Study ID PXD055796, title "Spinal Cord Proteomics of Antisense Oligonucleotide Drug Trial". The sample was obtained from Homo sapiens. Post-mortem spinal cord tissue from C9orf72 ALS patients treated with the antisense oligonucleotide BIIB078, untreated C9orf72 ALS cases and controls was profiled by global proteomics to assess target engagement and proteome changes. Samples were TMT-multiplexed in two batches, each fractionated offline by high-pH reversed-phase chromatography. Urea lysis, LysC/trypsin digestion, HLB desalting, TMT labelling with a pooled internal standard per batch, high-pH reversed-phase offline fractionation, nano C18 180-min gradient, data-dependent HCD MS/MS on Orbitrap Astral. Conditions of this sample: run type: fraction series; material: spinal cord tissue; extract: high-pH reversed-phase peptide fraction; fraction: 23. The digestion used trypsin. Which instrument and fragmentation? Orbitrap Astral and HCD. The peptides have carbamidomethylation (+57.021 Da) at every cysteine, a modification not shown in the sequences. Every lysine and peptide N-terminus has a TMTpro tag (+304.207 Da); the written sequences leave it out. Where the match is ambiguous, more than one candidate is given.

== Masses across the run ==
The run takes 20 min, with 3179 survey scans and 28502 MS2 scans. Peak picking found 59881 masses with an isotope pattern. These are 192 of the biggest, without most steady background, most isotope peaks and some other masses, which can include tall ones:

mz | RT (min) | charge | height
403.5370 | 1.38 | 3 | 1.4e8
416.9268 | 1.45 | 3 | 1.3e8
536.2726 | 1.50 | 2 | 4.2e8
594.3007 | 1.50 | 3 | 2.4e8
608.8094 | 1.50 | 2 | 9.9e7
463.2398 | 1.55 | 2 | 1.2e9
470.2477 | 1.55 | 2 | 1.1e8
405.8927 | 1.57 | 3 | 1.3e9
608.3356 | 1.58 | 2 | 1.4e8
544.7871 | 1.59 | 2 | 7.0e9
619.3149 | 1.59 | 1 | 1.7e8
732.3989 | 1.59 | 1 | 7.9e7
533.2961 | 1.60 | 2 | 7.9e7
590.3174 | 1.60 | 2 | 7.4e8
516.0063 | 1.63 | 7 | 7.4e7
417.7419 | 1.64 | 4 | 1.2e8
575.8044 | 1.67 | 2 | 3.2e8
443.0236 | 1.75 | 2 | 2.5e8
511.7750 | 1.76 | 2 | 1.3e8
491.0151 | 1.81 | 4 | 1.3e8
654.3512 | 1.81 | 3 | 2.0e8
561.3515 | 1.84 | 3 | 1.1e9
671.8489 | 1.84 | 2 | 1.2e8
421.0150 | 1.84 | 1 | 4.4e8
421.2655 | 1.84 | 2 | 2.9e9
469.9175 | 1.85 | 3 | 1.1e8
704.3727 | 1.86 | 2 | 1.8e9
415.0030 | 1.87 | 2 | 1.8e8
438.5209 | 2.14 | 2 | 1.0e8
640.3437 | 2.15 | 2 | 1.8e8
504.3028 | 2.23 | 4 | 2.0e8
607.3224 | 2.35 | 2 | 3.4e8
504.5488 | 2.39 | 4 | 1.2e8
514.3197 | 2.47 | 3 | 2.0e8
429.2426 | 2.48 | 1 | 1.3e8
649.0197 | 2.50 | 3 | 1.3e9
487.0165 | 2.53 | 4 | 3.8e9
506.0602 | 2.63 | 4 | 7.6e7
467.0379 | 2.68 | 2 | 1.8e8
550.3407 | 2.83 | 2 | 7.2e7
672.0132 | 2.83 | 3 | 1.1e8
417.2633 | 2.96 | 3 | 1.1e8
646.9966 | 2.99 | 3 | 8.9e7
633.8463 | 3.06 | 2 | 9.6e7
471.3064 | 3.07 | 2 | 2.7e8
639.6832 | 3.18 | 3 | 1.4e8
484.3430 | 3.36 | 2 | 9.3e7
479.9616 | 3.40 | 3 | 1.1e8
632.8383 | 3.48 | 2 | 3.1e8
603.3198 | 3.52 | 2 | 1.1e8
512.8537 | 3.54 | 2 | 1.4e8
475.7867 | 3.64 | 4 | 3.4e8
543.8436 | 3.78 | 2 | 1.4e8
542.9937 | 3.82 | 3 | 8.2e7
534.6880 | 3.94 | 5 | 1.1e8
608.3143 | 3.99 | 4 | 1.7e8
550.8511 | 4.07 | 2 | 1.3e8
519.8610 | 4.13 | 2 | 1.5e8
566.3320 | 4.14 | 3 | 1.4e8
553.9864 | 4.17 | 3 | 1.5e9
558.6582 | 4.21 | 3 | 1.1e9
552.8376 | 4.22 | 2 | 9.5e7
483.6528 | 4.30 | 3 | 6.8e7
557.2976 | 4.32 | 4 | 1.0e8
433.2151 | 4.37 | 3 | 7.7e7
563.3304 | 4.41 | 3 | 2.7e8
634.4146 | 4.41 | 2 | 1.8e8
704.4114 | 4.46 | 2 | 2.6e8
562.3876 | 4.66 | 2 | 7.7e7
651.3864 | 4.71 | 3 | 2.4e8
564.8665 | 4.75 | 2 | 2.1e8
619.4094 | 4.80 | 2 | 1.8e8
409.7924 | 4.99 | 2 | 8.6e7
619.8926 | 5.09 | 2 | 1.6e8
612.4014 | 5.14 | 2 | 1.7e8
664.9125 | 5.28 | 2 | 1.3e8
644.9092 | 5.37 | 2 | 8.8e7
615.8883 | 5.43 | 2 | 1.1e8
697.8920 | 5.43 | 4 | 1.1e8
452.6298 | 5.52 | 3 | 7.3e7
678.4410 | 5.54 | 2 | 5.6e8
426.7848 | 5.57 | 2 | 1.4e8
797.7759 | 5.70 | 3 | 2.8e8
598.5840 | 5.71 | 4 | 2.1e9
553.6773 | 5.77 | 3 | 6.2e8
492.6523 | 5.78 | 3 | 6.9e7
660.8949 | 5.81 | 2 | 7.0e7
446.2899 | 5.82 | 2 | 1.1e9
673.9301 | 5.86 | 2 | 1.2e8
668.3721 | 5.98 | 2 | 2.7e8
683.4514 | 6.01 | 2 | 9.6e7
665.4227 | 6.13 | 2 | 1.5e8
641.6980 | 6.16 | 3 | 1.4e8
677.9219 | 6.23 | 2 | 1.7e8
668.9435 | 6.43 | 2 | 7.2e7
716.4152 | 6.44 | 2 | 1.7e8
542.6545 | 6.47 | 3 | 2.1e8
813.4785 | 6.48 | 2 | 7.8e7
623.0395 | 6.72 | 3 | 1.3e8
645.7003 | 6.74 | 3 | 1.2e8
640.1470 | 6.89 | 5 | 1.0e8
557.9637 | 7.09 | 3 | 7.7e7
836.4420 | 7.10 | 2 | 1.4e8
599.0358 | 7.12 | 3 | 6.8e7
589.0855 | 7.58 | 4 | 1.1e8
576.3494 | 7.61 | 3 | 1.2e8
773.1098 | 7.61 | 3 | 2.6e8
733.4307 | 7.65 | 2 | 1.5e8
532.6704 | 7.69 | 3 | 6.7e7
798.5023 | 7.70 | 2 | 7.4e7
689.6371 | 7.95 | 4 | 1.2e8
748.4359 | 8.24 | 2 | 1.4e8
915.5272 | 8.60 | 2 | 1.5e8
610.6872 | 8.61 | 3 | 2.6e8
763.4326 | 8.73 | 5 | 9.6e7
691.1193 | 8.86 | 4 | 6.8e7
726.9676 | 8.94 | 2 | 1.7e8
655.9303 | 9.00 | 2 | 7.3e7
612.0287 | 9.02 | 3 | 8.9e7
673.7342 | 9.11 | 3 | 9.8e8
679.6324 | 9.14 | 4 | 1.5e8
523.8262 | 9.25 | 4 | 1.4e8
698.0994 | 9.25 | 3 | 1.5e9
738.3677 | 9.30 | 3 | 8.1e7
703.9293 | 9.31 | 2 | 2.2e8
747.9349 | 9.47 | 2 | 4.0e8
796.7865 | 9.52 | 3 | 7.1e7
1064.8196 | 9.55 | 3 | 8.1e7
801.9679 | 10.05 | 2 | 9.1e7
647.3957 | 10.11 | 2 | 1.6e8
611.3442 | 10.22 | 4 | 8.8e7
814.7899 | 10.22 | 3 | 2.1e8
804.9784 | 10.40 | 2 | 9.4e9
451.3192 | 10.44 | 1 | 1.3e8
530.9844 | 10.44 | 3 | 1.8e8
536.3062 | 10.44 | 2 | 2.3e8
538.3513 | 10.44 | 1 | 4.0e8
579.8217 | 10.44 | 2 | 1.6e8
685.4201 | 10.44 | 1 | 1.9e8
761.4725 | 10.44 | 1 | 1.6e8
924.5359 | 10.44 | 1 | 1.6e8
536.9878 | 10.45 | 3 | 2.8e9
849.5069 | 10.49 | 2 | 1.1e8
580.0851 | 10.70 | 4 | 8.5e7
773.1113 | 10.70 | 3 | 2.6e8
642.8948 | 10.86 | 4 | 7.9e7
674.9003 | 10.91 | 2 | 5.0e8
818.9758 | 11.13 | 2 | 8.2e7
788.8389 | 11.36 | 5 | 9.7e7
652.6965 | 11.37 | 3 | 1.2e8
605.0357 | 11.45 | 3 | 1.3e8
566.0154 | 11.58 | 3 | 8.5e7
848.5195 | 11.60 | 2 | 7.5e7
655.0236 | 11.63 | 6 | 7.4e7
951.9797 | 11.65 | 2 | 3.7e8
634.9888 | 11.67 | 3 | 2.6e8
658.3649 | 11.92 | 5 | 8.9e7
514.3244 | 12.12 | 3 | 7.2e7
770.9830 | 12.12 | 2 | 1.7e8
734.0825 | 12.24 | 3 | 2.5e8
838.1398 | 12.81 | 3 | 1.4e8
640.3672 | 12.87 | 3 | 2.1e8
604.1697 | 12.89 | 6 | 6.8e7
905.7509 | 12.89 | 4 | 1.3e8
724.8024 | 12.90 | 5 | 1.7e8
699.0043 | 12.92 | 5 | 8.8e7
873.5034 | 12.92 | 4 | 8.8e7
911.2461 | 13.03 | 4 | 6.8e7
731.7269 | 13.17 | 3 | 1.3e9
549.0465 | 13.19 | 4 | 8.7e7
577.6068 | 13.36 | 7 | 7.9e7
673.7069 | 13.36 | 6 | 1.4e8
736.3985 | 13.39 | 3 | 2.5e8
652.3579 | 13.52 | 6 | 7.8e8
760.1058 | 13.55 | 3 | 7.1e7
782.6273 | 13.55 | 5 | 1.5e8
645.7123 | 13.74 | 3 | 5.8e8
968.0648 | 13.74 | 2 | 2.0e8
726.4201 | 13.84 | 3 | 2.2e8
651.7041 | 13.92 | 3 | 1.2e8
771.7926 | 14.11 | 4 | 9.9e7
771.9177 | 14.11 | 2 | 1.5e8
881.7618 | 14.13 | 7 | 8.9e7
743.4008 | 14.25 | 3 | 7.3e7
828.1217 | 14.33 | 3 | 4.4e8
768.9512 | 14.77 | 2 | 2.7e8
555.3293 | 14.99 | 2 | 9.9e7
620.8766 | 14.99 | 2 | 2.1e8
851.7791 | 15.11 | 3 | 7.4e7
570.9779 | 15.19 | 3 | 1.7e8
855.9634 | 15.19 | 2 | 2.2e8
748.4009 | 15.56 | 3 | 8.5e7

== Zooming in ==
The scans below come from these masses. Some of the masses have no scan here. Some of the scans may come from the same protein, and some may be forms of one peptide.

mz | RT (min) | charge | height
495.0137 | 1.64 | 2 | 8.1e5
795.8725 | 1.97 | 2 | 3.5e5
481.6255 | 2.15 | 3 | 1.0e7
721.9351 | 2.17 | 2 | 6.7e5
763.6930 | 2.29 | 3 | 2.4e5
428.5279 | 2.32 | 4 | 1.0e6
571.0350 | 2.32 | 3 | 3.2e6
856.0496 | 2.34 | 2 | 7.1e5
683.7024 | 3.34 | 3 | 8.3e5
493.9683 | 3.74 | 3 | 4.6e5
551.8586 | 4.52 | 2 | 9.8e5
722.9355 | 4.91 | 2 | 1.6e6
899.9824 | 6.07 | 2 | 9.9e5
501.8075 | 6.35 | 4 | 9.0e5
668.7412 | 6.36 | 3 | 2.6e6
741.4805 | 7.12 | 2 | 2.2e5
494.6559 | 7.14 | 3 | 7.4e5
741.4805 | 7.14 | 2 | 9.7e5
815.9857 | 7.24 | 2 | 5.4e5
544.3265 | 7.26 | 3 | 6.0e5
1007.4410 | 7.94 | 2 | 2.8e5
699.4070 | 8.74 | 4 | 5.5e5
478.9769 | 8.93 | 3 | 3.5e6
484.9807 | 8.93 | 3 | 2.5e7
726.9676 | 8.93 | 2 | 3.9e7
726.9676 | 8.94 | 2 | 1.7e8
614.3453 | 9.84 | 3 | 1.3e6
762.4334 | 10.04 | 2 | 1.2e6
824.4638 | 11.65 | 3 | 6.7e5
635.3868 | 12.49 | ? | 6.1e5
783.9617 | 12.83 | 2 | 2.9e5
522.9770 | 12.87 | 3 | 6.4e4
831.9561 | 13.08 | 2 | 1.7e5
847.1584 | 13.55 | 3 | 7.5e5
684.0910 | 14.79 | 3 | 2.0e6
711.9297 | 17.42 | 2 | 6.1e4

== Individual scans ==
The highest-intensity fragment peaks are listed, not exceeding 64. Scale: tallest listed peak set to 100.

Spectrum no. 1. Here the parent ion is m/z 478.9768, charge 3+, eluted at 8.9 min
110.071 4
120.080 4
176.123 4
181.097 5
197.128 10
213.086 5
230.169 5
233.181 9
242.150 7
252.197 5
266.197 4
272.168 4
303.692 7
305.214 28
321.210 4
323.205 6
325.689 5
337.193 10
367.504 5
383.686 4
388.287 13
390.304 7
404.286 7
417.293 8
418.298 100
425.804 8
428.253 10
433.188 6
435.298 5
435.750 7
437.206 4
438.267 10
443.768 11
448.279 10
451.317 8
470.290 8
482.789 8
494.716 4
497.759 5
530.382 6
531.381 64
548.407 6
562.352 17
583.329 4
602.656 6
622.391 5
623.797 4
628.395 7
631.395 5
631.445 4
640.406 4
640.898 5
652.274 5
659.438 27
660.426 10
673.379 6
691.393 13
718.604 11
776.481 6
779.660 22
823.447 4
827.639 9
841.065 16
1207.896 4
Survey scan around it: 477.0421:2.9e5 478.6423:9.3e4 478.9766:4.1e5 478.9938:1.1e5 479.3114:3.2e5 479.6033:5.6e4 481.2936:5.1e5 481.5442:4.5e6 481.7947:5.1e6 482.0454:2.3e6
Sequences that fit:
1) LLQLTE(-h2o)K (likely, 70%)
2) LLQLT(-h2o)EK (unlikely, 20%)
These differ only in where the modification sits.
From: Spectrin beta chain, non-erythrocytic 1 (SPTBN1, Q01082) (or a close relative)
Fragment annotation (best match): 305.21 (tag ion), 390.30 (a(1)), 418.30 (b(1)), 443.77 (y(5)-H2O^2+), 451.32 (y(1)), 531.38 (b(2)), 562.35 (y(2)), 631.45 (a(3)), 659.44 (b(3)), 776.48 (y(4))

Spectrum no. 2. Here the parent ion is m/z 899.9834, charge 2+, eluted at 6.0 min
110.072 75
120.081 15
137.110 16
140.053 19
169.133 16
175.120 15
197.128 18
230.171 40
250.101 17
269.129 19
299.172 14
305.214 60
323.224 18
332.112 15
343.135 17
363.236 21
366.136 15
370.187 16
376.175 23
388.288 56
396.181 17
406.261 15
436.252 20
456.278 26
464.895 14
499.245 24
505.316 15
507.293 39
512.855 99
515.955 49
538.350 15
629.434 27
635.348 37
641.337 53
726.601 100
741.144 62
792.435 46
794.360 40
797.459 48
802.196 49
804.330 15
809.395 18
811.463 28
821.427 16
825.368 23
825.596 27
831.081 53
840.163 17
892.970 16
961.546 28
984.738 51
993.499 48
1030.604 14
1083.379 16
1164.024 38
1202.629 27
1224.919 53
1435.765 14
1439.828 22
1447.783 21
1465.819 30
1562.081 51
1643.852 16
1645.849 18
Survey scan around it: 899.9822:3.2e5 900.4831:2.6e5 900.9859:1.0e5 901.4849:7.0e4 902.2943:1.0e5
Sequences that fit: not identified

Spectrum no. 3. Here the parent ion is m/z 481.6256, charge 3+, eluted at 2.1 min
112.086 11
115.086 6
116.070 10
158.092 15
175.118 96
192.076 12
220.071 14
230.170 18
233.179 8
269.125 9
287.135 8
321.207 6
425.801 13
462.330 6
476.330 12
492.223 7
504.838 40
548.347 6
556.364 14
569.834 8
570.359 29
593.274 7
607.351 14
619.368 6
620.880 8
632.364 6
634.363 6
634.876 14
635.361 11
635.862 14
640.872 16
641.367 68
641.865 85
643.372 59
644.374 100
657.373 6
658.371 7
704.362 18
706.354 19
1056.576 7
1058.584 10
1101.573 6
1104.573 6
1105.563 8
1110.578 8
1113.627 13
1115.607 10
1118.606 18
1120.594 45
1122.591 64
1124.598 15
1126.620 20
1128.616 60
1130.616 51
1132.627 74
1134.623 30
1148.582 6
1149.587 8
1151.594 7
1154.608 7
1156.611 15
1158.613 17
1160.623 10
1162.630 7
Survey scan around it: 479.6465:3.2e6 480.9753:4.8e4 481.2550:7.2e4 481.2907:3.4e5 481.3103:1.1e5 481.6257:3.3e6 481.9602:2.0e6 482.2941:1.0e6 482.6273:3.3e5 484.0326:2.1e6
Sequences that fit:
1) KLTGMER (confident, 99%)
From: Spectrin beta chain, non-erythrocytic 1 (SPTBN1, Q01082)
Fragment annotation: 112.09 (imm R-NH3), 158.09 (y(1)-NH3), 175.12 (y(1)), 287.14 (y(2)-NH3), 425.80 (b(2)^2+), 476.33 (b(3)^2+), 492.22 (y(4)), 504.84 (b(4)^2+), 570.36 (b(5)^2+), 593.27 (y(5)), 634.88 (b(6)^2+), 706.35 (y(6))

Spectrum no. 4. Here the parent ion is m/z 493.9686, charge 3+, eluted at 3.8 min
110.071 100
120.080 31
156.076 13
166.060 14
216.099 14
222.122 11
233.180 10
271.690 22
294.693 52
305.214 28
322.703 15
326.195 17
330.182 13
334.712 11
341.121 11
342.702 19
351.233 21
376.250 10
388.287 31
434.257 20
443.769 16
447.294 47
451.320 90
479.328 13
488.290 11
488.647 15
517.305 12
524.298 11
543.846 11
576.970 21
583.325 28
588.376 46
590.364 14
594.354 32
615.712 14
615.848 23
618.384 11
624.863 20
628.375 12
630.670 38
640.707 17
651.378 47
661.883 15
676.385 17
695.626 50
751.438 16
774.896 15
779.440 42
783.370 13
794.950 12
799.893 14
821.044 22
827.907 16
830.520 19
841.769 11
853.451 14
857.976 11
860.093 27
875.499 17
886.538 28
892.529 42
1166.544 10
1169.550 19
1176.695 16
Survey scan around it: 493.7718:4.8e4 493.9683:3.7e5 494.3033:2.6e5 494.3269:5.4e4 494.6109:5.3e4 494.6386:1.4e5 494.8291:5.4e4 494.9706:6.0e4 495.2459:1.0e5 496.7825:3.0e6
Sequences that fit:
1) AAFGQLHK (confident, 99%)
From: Interleukin enhancer-binding factor 3 (ILF3, Q12906)
Fragment annotation: 110.07 (imm H), 120.08 (imm F), 294.69 (y(2)^2+), 305.21 (tag ion), 351.23 (y(3)^2+), 376.25 (b(1)), 443.77 (y(5)^2+), 447.29 (b(2)), 451.32 (y(1)), 488.29 (parent-NH3^3+), 517.31 (y(6)^2+), 588.38 (y(2)), 594.35 (b(3)), 651.38 (b(4)), 751.44 (a(5)), 779.44 (b(5)), 875.50 (b(6)-NH3), 886.54 (y(5)), 892.53 (b(6))

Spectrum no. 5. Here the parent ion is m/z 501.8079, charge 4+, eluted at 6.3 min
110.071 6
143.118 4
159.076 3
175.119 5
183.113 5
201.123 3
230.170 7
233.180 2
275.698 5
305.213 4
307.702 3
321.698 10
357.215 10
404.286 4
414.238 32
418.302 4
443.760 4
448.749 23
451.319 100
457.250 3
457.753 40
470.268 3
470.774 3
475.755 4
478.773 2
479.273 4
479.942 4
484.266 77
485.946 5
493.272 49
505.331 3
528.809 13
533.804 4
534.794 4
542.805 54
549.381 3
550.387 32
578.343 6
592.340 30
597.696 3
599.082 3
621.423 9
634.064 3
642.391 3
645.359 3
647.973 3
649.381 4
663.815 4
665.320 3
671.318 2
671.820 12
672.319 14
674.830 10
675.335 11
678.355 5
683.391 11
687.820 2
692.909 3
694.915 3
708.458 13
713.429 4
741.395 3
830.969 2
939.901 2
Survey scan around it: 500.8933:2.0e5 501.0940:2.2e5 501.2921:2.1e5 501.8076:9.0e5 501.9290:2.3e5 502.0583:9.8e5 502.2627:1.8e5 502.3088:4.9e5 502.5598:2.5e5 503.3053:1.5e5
Sequences that fit:
1) LSHANSAVVLSAVK (confident, 99%)
From: AP-2 complex subunit beta (AP2B1, P63010) (or a close relative)
Fragment annotation: 110.07 (imm H), 159.08 (SA internal), 183.11 (LS-H2O internal), 201.12 (LS internal), 275.70 (y(2)^2+), 305.21 (tag ion), 321.70 (b(3)^2+), 357.22 (b(4)^2+), 414.24 (b(5)^2+), 418.30 (b(1)), 448.75 (b(6)-H2O^2+), 451.32 (y(1)), 457.75 (b(6)^2+), 484.27 (b(7)-H2O^2+), 493.27 (b(7)^2+), 505.33 (b(2)), 533.80 (b(8)-H2O^2+), 542.81 (b(8)^2+), 550.39 (y(2)), 592.34 (b(9)^2+), 621.42 (y(3)), 642.39 (b(3)), 683.39 (b(11)-H2O^2+), 708.46 (y(4)), 713.43 (b(4))

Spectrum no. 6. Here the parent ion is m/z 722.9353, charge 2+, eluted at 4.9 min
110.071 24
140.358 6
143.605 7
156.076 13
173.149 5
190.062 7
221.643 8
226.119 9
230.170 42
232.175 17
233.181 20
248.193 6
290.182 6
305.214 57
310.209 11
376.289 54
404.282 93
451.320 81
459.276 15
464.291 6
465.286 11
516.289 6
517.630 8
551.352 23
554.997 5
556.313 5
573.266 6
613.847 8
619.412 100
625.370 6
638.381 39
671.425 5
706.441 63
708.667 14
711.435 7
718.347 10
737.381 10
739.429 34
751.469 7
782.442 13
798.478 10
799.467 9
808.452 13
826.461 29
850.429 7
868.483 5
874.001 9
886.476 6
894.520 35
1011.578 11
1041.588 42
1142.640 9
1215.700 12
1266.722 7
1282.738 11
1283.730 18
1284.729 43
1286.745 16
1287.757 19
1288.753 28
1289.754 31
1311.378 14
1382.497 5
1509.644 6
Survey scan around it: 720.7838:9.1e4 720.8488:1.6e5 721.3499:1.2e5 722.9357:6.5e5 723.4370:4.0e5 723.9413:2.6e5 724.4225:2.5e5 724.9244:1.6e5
Sequences that fit:
1) VFSTSPAK (confident, 99%)
From: Calcium and integrin-binding protein 1 (CIB1, Q99828)
Fragment annotation: 305.21 (tag ion), 376.29 (a(1)), 404.28 (b(1)), 451.32 (y(1)), 551.35 (b(2)), 619.41 (y(3)), 638.38 (b(3)), 706.44 (y(4)), 711.44 (a(4)), 739.43 (b(4)), 808.45 (b(5)-H2O), 826.46 (b(5)), 894.52 (y(6)), 1041.59 (y(7))

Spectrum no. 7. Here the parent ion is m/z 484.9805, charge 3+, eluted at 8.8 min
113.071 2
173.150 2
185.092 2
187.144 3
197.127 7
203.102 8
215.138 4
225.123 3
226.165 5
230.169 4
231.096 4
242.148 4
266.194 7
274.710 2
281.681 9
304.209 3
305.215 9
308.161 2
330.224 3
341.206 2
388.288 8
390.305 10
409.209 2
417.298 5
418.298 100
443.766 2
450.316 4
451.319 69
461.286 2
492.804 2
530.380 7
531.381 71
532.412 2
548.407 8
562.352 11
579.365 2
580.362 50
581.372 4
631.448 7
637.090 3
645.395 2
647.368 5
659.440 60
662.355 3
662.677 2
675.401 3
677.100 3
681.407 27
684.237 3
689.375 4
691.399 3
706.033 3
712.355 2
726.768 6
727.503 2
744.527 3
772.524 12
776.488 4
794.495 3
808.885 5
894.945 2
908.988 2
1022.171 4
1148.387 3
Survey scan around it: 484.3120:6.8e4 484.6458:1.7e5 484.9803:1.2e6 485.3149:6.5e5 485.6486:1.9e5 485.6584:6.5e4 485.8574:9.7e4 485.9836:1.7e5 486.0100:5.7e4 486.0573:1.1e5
Sequences that fit:
1) LLQLTEK (probable, 95%)
From: Spectrin beta chain, non-erythrocytic 1 (SPTBN1, Q01082) (or a close relative)
Fragment annotation: 187.14 (LT-CO internal), 197.13 (LT-H2O internal), 203.10 (TE-CO internal), 215.14 (LT internal), 226.17 (y(1)^2+), 231.10 (TE internal), 242.15 (LQ internal), 281.68 (y(2)-H2O^2+), 305.22 (tag ion), 341.21 (y(3)^2+), 390.31 (a(1)), 418.30 (b(1)), 451.32 (y(1)), 531.38 (b(2)), 562.35 (y(2)-H2O), 580.36 (y(2)), 631.45 (a(3)), 659.44 (b(3)), 681.41 (y(3)), 744.53 (a(4)), 772.52 (b(4)), 776.49 (y(4)-H2O), 794.50 (y(4))

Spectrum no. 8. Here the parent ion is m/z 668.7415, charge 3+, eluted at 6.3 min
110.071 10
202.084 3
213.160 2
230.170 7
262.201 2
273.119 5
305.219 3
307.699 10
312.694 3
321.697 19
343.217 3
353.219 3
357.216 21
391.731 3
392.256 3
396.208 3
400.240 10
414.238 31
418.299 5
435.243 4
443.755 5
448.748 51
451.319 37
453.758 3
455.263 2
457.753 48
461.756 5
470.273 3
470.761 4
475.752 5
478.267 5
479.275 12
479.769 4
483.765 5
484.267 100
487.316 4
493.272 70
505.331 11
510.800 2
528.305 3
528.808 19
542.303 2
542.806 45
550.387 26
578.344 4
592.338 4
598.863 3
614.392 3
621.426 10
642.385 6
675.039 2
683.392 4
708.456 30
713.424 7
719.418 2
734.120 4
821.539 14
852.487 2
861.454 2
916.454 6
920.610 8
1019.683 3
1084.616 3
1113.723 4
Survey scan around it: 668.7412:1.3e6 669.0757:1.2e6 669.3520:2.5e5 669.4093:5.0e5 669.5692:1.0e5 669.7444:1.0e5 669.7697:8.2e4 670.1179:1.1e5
The same neutral mass as scan 5, at another charge and at about the same time. The peaks in common include scan 5's b(6)^2+, b(7)^2+, b(8)^2+, b(9)^2+, y(1), y(2), y(3) and y(4).
Sequences that fit:
1) LSHANSAVVLSAVK (confident, 99%)
From: AP-2 complex subunit beta (AP2B1, P63010) (or a close relative)
Fragment annotation: 110.07 (imm H), 202.08 (NS internal), 213.16 (VL internal), 273.12 (ANS internal), 312.69 (b(3)-H2O^2+), 321.70 (b(3)^2+), 357.22 (b(4)^2+), 414.24 (b(5)^2+), 418.30 (b(1)), 448.75 (b(6)-H2O^2+), 451.32 (y(1)), 457.75 (b(6)^2+), 484.27 (b(7)-H2O^2+), 487.32 (b(2)-H2O), 493.27 (b(7)^2+), 505.33 (b(2)), 542.81 (b(8)^2+), 550.39 (y(2)), 592.34 (b(9)^2+), 614.39 (a(3)), 621.43 (y(3)), 642.39 (b(3)), 683.39 (b(11)-H2O^2+), 708.46 (y(4)), 713.42 (b(4)), 821.54 (y(5)), 920.61 (y(6)), 1019.68 (y(7))

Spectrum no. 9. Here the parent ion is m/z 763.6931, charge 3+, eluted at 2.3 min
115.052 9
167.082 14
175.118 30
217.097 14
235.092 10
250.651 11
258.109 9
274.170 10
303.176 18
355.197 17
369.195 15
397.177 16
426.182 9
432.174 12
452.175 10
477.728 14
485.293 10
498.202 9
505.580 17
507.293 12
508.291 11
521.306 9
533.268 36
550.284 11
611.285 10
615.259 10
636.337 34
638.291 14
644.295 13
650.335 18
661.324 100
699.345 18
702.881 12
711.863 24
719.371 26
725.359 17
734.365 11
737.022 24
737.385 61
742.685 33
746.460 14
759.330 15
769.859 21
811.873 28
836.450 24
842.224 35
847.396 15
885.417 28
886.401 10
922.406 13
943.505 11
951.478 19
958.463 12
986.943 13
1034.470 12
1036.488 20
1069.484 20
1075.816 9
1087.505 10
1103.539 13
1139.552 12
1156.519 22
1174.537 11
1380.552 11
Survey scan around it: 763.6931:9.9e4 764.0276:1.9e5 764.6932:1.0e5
Sequences that fit:
1) MAETVDTSEM(ox)VNGATEQR (confident, 98%)
From: Spectrin beta chain, non-erythrocytic 1 (SPTBN1, Q01082)
Fragment annotation: 175.12 (y(1)), 303.18 (y(2)), 507.29 (b(2)), 533.27 (y(4)), 636.34 (b(3)), 644.30 (y(6)-NH3), 661.32 (y(6)), 719.37 (b(4)-H2O), 737.39 (b(4)), 836.45 (b(5)), 951.48 (b(6)), 1139.55 (b(8))

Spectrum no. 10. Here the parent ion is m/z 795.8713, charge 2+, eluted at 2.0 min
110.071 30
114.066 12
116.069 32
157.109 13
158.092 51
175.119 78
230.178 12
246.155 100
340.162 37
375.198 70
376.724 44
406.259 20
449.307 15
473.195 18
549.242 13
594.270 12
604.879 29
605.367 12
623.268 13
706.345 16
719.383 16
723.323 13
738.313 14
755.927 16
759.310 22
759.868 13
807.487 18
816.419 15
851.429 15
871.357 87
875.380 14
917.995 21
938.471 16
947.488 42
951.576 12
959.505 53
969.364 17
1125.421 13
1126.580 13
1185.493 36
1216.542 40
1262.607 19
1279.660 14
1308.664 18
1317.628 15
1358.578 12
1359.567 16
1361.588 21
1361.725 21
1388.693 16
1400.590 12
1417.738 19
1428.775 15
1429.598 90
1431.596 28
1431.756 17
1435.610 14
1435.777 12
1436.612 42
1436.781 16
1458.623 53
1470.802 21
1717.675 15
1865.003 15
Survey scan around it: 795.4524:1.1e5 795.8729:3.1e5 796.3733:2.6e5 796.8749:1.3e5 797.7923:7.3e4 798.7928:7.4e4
Sequences that fit:
1) TAQDMSYDEAR (confident, 99%)
From: Spectrin beta chain, non-erythrocytic 1 (SPTBN1, Q01082)
Fragment annotation: 157.11 (y(1)-H2O), 158.09 (y(1)-NH3), 175.12 (y(1)), 246.16 (y(2)), 375.20 (y(3)), 406.26 (b(1)), 449.31 (a(2)), 473.20 (y(4)-NH3), 605.37 (b(3)), 851.43 (b(5)), 871.36 (y(7)), 938.47 (b(6)), 969.36 (y(8)-NH3), 1185.49 (y(10)), 1216.54 (b(8))

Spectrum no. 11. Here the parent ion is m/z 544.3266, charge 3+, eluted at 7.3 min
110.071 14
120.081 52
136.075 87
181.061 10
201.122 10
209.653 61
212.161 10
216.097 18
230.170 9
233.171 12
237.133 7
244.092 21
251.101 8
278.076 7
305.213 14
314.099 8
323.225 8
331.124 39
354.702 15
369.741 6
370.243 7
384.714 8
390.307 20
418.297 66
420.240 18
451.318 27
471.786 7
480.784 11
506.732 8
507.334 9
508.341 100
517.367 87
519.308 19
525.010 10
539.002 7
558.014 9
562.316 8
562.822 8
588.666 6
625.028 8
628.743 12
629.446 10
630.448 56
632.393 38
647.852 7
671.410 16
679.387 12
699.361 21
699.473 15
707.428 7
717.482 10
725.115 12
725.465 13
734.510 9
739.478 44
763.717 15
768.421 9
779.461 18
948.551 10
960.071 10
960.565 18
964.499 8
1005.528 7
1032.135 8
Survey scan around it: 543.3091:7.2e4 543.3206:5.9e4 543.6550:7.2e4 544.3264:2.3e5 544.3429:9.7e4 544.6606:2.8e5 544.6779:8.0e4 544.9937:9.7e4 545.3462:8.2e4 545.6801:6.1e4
Sequences that fit:
1) LVLSQDYGK (confident, 99%)
From: Spectrin beta chain, non-erythrocytic 1 (SPTBN1, Q01082)
Fragment annotation: 136.08 (imm Y), 201.12 (LS internal), 216.10 (SQ internal), 244.09 (QD internal), 305.21 (tag ion), 331.12 (SQD internal), 384.71 (y(4)-H2O^2+), 390.31 (a(1)), 418.30 (b(1)), 451.32 (y(1)), 508.34 (y(2)), 517.37 (b(2)), 630.45 (b(3)), 671.41 (y(3)), 699.47 (b(4)-H2O), 717.48 (b(4)), 768.42 (y(4)-H2O), 960.57 (b(6))

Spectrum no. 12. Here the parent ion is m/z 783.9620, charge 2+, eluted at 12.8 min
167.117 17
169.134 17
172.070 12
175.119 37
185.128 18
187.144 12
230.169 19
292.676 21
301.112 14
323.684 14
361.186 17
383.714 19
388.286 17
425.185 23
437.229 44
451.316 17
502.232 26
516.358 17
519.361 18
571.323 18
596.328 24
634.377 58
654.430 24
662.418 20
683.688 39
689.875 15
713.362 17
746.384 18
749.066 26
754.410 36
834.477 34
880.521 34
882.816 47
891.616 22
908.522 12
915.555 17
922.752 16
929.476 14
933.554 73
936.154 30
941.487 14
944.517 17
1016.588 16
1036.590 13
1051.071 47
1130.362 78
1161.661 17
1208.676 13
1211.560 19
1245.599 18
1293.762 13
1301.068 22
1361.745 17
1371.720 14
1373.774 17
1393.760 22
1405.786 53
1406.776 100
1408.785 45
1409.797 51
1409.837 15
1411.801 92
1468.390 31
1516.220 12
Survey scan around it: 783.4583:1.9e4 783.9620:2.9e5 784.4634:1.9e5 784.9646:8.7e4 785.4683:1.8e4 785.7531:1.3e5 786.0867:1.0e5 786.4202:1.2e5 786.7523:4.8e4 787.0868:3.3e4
Sequences that fit:
1) TLDVFNITIAR (confident, 99%)
From: Intermembrane lipid transfer protein VPS13A (VPS13A, Q96RL7)
Fragment annotation: 175.12 (y(1)), 634.38 (b(3)), 834.48 (y(7)), 880.52 (b(5)), 915.56 (y(8)-H2O), 933.55 (y(8)), 1161.66 (y(10)), 1208.68 (b(8))

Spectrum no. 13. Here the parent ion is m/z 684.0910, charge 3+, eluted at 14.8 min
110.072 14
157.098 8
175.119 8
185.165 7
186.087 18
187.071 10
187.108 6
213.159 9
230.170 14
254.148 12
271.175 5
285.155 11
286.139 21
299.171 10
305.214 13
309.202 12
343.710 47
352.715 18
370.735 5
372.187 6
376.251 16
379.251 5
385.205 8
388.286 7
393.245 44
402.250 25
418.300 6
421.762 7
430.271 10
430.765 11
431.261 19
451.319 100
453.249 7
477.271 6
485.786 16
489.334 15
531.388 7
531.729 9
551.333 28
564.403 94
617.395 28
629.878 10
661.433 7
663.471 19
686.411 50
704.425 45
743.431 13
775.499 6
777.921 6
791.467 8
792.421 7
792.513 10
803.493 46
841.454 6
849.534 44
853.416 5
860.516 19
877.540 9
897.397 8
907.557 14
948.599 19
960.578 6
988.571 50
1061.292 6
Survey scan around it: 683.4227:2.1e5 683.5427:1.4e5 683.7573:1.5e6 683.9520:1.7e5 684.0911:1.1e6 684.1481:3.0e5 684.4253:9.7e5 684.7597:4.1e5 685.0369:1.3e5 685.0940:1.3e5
Sequences that fit:
1) ALQSVGQIVGEVLK at M+1 (probable, 90%)
2) AINTLNGLRLQTK (unlikely, 5%)
Another sequence also explains some of the peaks.
Fragment annotation (best match): 157.10 (VG internal), 185.17 (IV-CO internal), 186.09 (GQ internal), 187.07 (GE internal), 187.11 (SV internal), 213.16 (IV internal), 285.16 (VGQ internal), 286.14 (VGE internal), 299.17 (GQI internal), 305.21 (tag ion), 372.19 (QSVG internal), 376.25 (b(1)), 385.21 (VGEV internal), 451.32 (y(1)), 489.33 (b(2)), 564.40 (y(2)), 617.40 (b(3)), 663.47 (y(3)), 686.41 (b(4)-H2O), 704.43 (b(4)), 775.50 (a(5)), 792.51 (y(4)), 803.49 (b(5)), 849.53 (y(5)), 860.52 (b(6)), 948.60 (y(6)), 960.58 (a(7)), 988.57 (b(7))

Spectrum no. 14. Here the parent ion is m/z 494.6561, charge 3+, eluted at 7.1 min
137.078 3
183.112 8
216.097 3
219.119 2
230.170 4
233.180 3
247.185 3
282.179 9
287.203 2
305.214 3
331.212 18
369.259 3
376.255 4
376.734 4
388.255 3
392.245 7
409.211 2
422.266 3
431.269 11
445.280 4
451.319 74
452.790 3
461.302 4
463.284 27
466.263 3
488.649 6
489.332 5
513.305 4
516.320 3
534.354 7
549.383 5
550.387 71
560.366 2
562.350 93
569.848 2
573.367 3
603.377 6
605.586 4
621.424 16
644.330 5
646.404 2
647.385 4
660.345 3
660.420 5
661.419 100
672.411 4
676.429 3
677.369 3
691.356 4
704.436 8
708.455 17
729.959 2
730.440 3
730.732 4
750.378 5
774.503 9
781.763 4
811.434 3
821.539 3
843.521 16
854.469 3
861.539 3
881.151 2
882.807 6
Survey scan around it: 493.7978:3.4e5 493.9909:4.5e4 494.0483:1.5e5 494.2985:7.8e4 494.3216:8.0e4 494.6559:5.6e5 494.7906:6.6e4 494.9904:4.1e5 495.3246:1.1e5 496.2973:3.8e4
Against scan 5, the neutral mass is about 522.26 Da lighter. The peaks in common include that scan's y(1), y(2), y(3) and y(4).
Sequences that fit:
1) SAVVLSAVK (confident, 99%)
From: AP-2 complex subunit beta (AP2B1, P63010) (or a close relative)
Fragment annotation: 305.21 (tag ion), 392.25 (b(1)), 451.32 (y(1)), 463.28 (b(2)), 488.65 (parent-H2O^3+), 534.35 (a(3)), 550.39 (y(2)), 562.35 (b(3)), 621.42 (y(3)), 661.42 (b(4)), 708.46 (y(4)), 774.50 (b(5)), 821.54 (y(5)), 843.52 (b(6)-H2O), 861.54 (b(6))

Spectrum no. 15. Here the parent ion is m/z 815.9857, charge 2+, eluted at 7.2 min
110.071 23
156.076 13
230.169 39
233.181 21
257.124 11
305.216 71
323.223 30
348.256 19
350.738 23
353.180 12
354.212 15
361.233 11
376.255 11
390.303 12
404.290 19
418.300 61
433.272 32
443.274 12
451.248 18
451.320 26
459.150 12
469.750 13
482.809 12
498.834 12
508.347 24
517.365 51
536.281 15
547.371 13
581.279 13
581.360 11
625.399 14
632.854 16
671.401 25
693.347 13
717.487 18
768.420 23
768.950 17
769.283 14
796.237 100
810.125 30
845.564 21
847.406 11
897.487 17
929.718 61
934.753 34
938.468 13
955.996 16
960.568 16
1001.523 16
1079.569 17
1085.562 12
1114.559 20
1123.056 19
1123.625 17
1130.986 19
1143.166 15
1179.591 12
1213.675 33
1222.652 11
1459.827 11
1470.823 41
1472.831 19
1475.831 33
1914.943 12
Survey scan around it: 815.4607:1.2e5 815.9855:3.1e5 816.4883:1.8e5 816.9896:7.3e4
The same neutral mass as scan 11, at another charge and at about the same time. The peaks in common include scan 11's b(1), b(2), b(4), b(6), y(1), y(2) and y(3).
Sequences that fit:
1) LVLSQDYGK (confident, 99%)
From: Spectrin beta chain, non-erythrocytic 1 (SPTBN1, Q01082)
Fragment annotation: 305.22 (tag ion), 390.30 (a(1)), 418.30 (b(1)), 451.32 (y(1)), 508.35 (y(2)), 517.37 (b(2)), 671.40 (y(3)), 717.49 (b(4)), 768.42 (y(4)-H2O), 960.57 (b(6)), 1001.52 (y(6)), 1123.63 (b(7)), 1213.68 (y(8))

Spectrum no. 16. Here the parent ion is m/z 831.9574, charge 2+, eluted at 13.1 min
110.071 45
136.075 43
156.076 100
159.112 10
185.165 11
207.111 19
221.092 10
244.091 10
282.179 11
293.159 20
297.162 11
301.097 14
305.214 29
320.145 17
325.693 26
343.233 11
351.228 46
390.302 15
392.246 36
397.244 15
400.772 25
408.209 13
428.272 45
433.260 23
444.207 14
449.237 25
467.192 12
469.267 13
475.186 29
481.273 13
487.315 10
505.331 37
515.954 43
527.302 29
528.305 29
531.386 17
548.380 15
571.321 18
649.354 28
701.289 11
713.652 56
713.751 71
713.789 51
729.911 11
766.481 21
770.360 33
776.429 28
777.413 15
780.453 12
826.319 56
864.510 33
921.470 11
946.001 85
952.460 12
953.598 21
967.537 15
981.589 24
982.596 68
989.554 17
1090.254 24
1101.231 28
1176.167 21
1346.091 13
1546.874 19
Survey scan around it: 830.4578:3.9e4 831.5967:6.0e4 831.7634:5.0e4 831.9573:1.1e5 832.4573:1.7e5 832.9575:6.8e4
Sequences that fit:
1) SIITYVVTYYH (unlikely, 35%)
From: Spectrin beta chain, non-erythrocytic 1 (SPTBN1, Q01082), if the peptide is right
Fragment annotation: 110.07 (imm H), 136.08 (imm Y), 156.08 (y(1)), 305.21 (tag ion), 392.25 (b(1)), 487.32 (b(2)-H2O), 505.33 (b(2)), 864.51 (b(5)-H2O), 953.60 (a(6)), 981.59 (b(6))

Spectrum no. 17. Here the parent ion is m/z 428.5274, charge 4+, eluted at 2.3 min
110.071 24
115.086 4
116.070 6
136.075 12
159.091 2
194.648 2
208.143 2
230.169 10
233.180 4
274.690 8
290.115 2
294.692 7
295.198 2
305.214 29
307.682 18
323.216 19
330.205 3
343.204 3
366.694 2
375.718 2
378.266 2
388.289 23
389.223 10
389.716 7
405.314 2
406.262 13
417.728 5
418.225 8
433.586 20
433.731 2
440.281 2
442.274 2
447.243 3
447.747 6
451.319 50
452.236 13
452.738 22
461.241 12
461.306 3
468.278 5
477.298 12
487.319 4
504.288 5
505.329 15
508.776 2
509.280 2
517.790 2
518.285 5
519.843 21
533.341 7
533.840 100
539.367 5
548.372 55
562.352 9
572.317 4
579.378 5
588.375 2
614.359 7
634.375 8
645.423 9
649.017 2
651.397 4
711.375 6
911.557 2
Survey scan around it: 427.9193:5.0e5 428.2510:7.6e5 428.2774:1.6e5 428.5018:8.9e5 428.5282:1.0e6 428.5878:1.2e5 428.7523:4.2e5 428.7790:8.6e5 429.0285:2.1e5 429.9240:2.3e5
Sequences that fit:
1) TVEKPPK (confident, 99%)
From: Spectrin beta chain, non-erythrocytic 1 (SPTBN1, Q01082) (or a close relative)
Fragment annotation: 274.69 (y(2)^2+), 305.21 (tag ion), 323.22 (y(3)^2+), 378.27 (a(1)), 406.26 (b(1)), 451.32 (y(1)), 487.32 (b(2)-H2O), 505.33 (b(2)), 533.84 (b(4)^2+), 539.37 (y(4)^2+), 548.37 (y(2)), 562.35 (EK internal), 634.38 (b(3)), 645.42 (y(3))

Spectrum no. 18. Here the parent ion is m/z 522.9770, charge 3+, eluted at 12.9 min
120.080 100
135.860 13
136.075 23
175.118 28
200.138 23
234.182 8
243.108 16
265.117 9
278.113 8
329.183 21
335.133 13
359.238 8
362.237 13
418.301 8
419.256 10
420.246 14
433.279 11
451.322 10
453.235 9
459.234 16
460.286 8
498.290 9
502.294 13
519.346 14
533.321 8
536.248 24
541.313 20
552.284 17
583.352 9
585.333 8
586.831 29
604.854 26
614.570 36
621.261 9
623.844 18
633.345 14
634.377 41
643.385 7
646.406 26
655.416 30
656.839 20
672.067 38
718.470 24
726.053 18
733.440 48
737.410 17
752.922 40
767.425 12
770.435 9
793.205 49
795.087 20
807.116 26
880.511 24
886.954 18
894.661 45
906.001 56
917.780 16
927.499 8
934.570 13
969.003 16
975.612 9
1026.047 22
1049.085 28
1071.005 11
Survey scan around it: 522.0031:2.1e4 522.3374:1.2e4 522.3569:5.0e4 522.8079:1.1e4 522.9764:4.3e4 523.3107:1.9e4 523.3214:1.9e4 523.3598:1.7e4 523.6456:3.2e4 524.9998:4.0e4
The same neutral mass as scan 12, at another charge and at about the same time. The peaks in common include scan 12's b(3), b(5) and y(1).
Sequences that fit:
1) TLDVFNITIAR (confident, 99%)
From: Intermembrane lipid transfer protein VPS13A (VPS13A, Q96RL7)
Fragment annotation: 120.08 (imm F), 175.12 (y(1)), 329.18 (NIT internal), 359.24 (y(3)), 460.29 (y(4)), 519.35 (b(2)), 634.38 (b(3)), 733.44 (b(4)), 880.51 (b(5))

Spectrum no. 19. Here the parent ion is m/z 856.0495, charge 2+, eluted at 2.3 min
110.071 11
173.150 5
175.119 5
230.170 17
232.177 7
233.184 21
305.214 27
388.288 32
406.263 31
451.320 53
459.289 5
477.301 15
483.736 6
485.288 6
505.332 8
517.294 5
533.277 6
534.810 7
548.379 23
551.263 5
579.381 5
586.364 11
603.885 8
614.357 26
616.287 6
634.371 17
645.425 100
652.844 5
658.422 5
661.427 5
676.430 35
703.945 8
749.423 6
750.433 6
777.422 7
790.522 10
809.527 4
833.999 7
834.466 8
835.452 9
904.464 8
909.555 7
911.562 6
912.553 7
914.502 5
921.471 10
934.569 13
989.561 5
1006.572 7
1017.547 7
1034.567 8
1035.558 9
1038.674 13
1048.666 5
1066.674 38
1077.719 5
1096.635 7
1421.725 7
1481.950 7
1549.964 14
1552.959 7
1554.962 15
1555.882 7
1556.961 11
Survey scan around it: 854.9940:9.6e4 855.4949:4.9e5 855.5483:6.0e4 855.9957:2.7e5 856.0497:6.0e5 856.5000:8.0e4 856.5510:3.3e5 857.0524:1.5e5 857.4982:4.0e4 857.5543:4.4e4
Same neutral mass as scan 17, in a different charge state and at about the same time. Recurring here: that scan's b(1), b(2), b(3), y(1), y(2) and y(3).
Sequences that fit:
1) TVEKPPK (confident, 99%)
From: Spectrin beta chain, non-erythrocytic 1 (SPTBN1, Q01082) (or a close relative)
Fragment annotation: 305.21 (tag ion), 406.26 (b(1)), 451.32 (y(1)), 505.33 (b(2)), 548.38 (y(2)), 603.89 (y(5)^2+), 634.37 (b(3)), 645.43 (y(3)), 1038.67 (a(4)), 1048.67 (b(4)-H2O), 1066.67 (b(4)), 1077.72 (y(4))

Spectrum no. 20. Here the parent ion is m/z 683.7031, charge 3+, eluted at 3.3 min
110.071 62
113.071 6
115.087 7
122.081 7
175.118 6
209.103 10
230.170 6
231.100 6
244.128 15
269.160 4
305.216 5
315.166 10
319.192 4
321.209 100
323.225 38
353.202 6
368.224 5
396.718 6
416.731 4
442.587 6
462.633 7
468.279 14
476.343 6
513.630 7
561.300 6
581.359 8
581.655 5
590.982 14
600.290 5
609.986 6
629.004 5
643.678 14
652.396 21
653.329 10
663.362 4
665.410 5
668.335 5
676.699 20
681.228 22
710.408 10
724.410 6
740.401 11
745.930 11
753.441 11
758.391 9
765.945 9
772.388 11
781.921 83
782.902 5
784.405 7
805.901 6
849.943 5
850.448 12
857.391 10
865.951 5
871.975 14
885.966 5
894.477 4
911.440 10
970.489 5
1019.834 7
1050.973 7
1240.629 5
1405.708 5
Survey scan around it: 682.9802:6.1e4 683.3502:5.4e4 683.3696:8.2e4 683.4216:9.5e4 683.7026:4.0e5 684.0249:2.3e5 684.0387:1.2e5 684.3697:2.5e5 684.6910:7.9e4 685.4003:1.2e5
Sequences that fit: unknown

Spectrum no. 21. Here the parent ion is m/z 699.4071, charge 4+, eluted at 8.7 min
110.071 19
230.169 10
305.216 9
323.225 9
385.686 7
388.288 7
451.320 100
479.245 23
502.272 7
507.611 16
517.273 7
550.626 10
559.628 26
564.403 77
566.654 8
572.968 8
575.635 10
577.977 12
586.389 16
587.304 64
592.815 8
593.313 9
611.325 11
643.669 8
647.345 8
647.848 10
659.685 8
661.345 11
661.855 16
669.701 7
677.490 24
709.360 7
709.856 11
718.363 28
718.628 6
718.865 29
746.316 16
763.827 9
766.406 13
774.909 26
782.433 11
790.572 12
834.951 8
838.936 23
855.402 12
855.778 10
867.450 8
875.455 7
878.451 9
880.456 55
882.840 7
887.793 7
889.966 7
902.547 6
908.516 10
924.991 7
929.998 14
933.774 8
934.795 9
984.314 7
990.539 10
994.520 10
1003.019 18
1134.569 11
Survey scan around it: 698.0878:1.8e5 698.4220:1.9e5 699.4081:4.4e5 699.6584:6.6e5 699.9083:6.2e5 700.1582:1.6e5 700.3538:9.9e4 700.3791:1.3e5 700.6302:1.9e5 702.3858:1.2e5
Sequences that fit:
1) PLATSTDHGHNLQTVQLLIK (confident, 99%)
From: Spectrin beta chain, non-erythrocytic 1 (SPTBN1, Q01082)
Fragment annotation: 110.07 (imm H), 305.22 (tag ion), 451.32 (y(1)), 479.25 (b(11)^3+), 559.63 (b(13)^3+), 564.40 (y(2)), 586.39 (b(3)), 592.82 (b(9)^2+), 593.31 (b(14)^3+), 661.35 (b(10)^2+), 677.49 (y(3)), 709.36 (b(11)-H2O^2+), 709.86 (b(11)-NH3^2+), 718.36 (b(11)^2+), 718.87 (b(11)^2+ isotope), 774.91 (b(12)^2+), 790.57 (y(4)), 838.94 (b(13)^2+), 880.46 (b(14)-H2O^2+), 930.00 (b(15)-H2O^2+), 990.54 (b(7)), 994.52 (b(16)-NH3^2+), 1003.02 (b(16)^2+)

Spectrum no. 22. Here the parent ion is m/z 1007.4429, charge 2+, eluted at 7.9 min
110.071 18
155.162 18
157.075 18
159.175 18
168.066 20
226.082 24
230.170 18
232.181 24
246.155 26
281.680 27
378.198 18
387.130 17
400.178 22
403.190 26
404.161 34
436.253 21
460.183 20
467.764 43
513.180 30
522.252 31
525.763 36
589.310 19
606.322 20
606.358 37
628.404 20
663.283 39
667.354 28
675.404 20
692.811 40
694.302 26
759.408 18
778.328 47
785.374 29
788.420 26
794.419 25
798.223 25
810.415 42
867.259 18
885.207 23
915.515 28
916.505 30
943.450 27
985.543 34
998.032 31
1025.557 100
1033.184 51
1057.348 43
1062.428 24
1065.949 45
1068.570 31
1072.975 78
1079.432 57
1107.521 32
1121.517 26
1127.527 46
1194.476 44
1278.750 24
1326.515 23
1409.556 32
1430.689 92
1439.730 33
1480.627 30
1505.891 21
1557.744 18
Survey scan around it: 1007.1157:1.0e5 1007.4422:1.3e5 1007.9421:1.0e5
Sequences that fit:
1) WDVDDWDN(deam)ENSSAR (possible, 45%)
2) WDVDDWDNEN(deam)SSAR (unlikely, 20%)
These differ only in where the modification sits.
From: Spectrin beta chain, non-erythrocytic 1 (SPTBN1, Q01082), if the peptide is right
Fragment annotation (best match): 246.16 (y(2)), 403.19 (y(4)-NH3), 606.32 (b(2)), 778.33 (y(7)), 1079.43 (y(9)), 1121.52 (b(6)), 1480.63 (b(9))

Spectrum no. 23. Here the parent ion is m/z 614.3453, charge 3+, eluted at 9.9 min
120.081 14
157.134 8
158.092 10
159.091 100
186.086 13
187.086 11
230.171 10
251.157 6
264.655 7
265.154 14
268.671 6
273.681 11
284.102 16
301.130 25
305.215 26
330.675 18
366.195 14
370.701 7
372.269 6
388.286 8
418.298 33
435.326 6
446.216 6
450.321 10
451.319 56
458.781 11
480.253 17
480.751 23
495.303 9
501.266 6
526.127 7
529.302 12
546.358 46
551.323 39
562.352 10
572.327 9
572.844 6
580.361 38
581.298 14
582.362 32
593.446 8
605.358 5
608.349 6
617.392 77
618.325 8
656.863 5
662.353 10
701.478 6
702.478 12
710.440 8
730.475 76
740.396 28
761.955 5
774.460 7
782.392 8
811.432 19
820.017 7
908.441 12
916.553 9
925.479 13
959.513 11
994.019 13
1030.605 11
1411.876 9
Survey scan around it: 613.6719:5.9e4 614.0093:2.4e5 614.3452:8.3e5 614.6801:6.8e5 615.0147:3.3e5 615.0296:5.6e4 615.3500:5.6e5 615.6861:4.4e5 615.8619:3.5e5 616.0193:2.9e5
Sequences that fit:
1) LQALWNACEK (confident, 99%)
From: Rho GTPase-activating protein 44 (ARHGAP44, Q17R89)
Fragment annotation: 158.09 (NA-CO internal), 159.09 (imm W), 186.09 (NA internal), 301.13 (WN internal), 305.22 (tag ion), 370.70 (y(3)^2+), 418.30 (b(1)), 451.32 (y(1)), 546.36 (b(2)), 562.35 (y(2)-H2O), 580.36 (y(2)), 608.35 (parent-H2O^3+), 617.39 (b(3)), 730.48 (b(4)), 740.40 (y(3)), 811.43 (y(4)), 908.44 (y(5)-NH3), 916.55 (b(5)), 925.48 (y(5)), 1030.61 (b(6))

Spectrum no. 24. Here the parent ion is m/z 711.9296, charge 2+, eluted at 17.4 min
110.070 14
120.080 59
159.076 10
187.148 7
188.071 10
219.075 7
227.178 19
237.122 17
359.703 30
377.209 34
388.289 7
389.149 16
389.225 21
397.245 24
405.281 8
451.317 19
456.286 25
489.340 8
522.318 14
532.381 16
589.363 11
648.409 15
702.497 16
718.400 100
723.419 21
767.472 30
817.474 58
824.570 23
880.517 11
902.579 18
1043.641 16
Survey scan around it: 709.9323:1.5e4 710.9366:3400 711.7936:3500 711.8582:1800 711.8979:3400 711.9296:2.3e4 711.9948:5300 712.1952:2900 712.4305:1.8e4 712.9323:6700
Sequences that fit:
1) GNLEVLLFTI (possible, 60%)
From: Spectrin beta chain, non-erythrocytic 1 (SPTBN1, Q01082) (or a close relative), if the peptide is right
Fragment annotation: 120.08 (imm F), 589.36 (b(3)), 718.40 (b(4)), 817.47 (b(5)), 1043.64 (b(7))

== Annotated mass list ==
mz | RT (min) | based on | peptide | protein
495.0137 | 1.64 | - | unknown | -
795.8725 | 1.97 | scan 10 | TAQDMSYDEAR | SPTBN1
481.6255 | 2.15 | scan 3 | KLTGMER | SPTBN1
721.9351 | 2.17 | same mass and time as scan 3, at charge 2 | KLTGMER | SPTBN1
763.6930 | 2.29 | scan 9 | MAETVDTSEM(ox)VNGATEQR | SPTBN1
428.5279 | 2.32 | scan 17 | TVEKPPK | SPTBN1 (or a close relative)
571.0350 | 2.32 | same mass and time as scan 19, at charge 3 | TVEKPPK | SPTBN1 (or a close relative)
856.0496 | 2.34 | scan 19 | TVEKPPK | SPTBN1 (or a close relative)
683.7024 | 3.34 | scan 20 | unknown | -
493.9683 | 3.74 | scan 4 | AAFGQLHK | ILF3
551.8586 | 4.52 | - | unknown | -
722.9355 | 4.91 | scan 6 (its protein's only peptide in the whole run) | VFSTSPAK | CIB1 (rests on one peptide)
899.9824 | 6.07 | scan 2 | unknown | -
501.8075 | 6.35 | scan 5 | LSHANSAVVLSAVK | AP2B1 (or a close relative)
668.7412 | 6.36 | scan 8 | LSHANSAVVLSAVK | AP2B1 (or a close relative)
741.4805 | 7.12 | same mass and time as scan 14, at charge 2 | SAVVLSAVK | AP2B1 (or a close relative)
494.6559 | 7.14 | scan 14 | SAVVLSAVK | AP2B1 (or a close relative)
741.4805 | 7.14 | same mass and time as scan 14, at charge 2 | SAVVLSAVK | AP2B1 (or a close relative)
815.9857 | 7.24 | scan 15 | LVLSQDYGK | SPTBN1
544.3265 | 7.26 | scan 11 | LVLSQDYGK | SPTBN1
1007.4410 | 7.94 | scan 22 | WDVDDWDN(deam)ENSSAR (only a guess) | SPTBN1, if the peptide is right
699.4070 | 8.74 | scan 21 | PLATSTDHGHNLQTVQLLIK | SPTBN1
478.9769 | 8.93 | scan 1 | LLQLTE(-h2o)K (site uncertain) | SPTBN1 (or a close relative)
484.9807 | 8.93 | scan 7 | LLQLTEK | SPTBN1 (or a close relative)
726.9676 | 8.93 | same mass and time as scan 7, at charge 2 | LLQLTEK | SPTBN1 (or a close relative)
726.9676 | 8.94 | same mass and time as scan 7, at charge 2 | LLQLTEK | SPTBN1 (or a close relative)
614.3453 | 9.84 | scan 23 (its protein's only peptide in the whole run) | LQALWNACEK | ARHGAP44 (rests on one peptide)
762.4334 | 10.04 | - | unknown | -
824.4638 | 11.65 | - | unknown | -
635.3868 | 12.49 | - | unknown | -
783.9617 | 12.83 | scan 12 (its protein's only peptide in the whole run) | TLDVFNITIAR | VPS13A (rests on one peptide)
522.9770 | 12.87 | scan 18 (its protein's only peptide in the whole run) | TLDVFNITIAR | VPS13A (rests on one peptide)
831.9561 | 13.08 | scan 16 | SIITYVVTYYH (only a guess) | SPTBN1, if the peptide is right
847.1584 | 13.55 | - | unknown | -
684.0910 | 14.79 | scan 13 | ALQSVGQIVGEVLK at M+1 | -
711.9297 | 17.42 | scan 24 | GNLEVLLFTI (uncertain) | SPTBN1 (or a close relative), if the peptide is right

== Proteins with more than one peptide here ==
- Scans 1, 3, 7, 9, 10, 11, 15, 17, 19 and 21: 7 peptides of Spectrin beta chain, non-erythrocytic 1 (SPTBN1, Q01082). These scans cover residues 349-355, 550-558, 997-1003, 1297-1307, 1506-1525, 1992-1998 and 2141-2158 of its 2364 residues. 2 of the peptides could also come from a close relative. Scans 16, 22 and 24 may belong here too.
- Scans 5, 8 and 14: 2 peptides of AP-2 complex subunit beta (AP2B1, P63010). These scans cover residues 248-261 of its 937 residues. Each could also come from a close relative.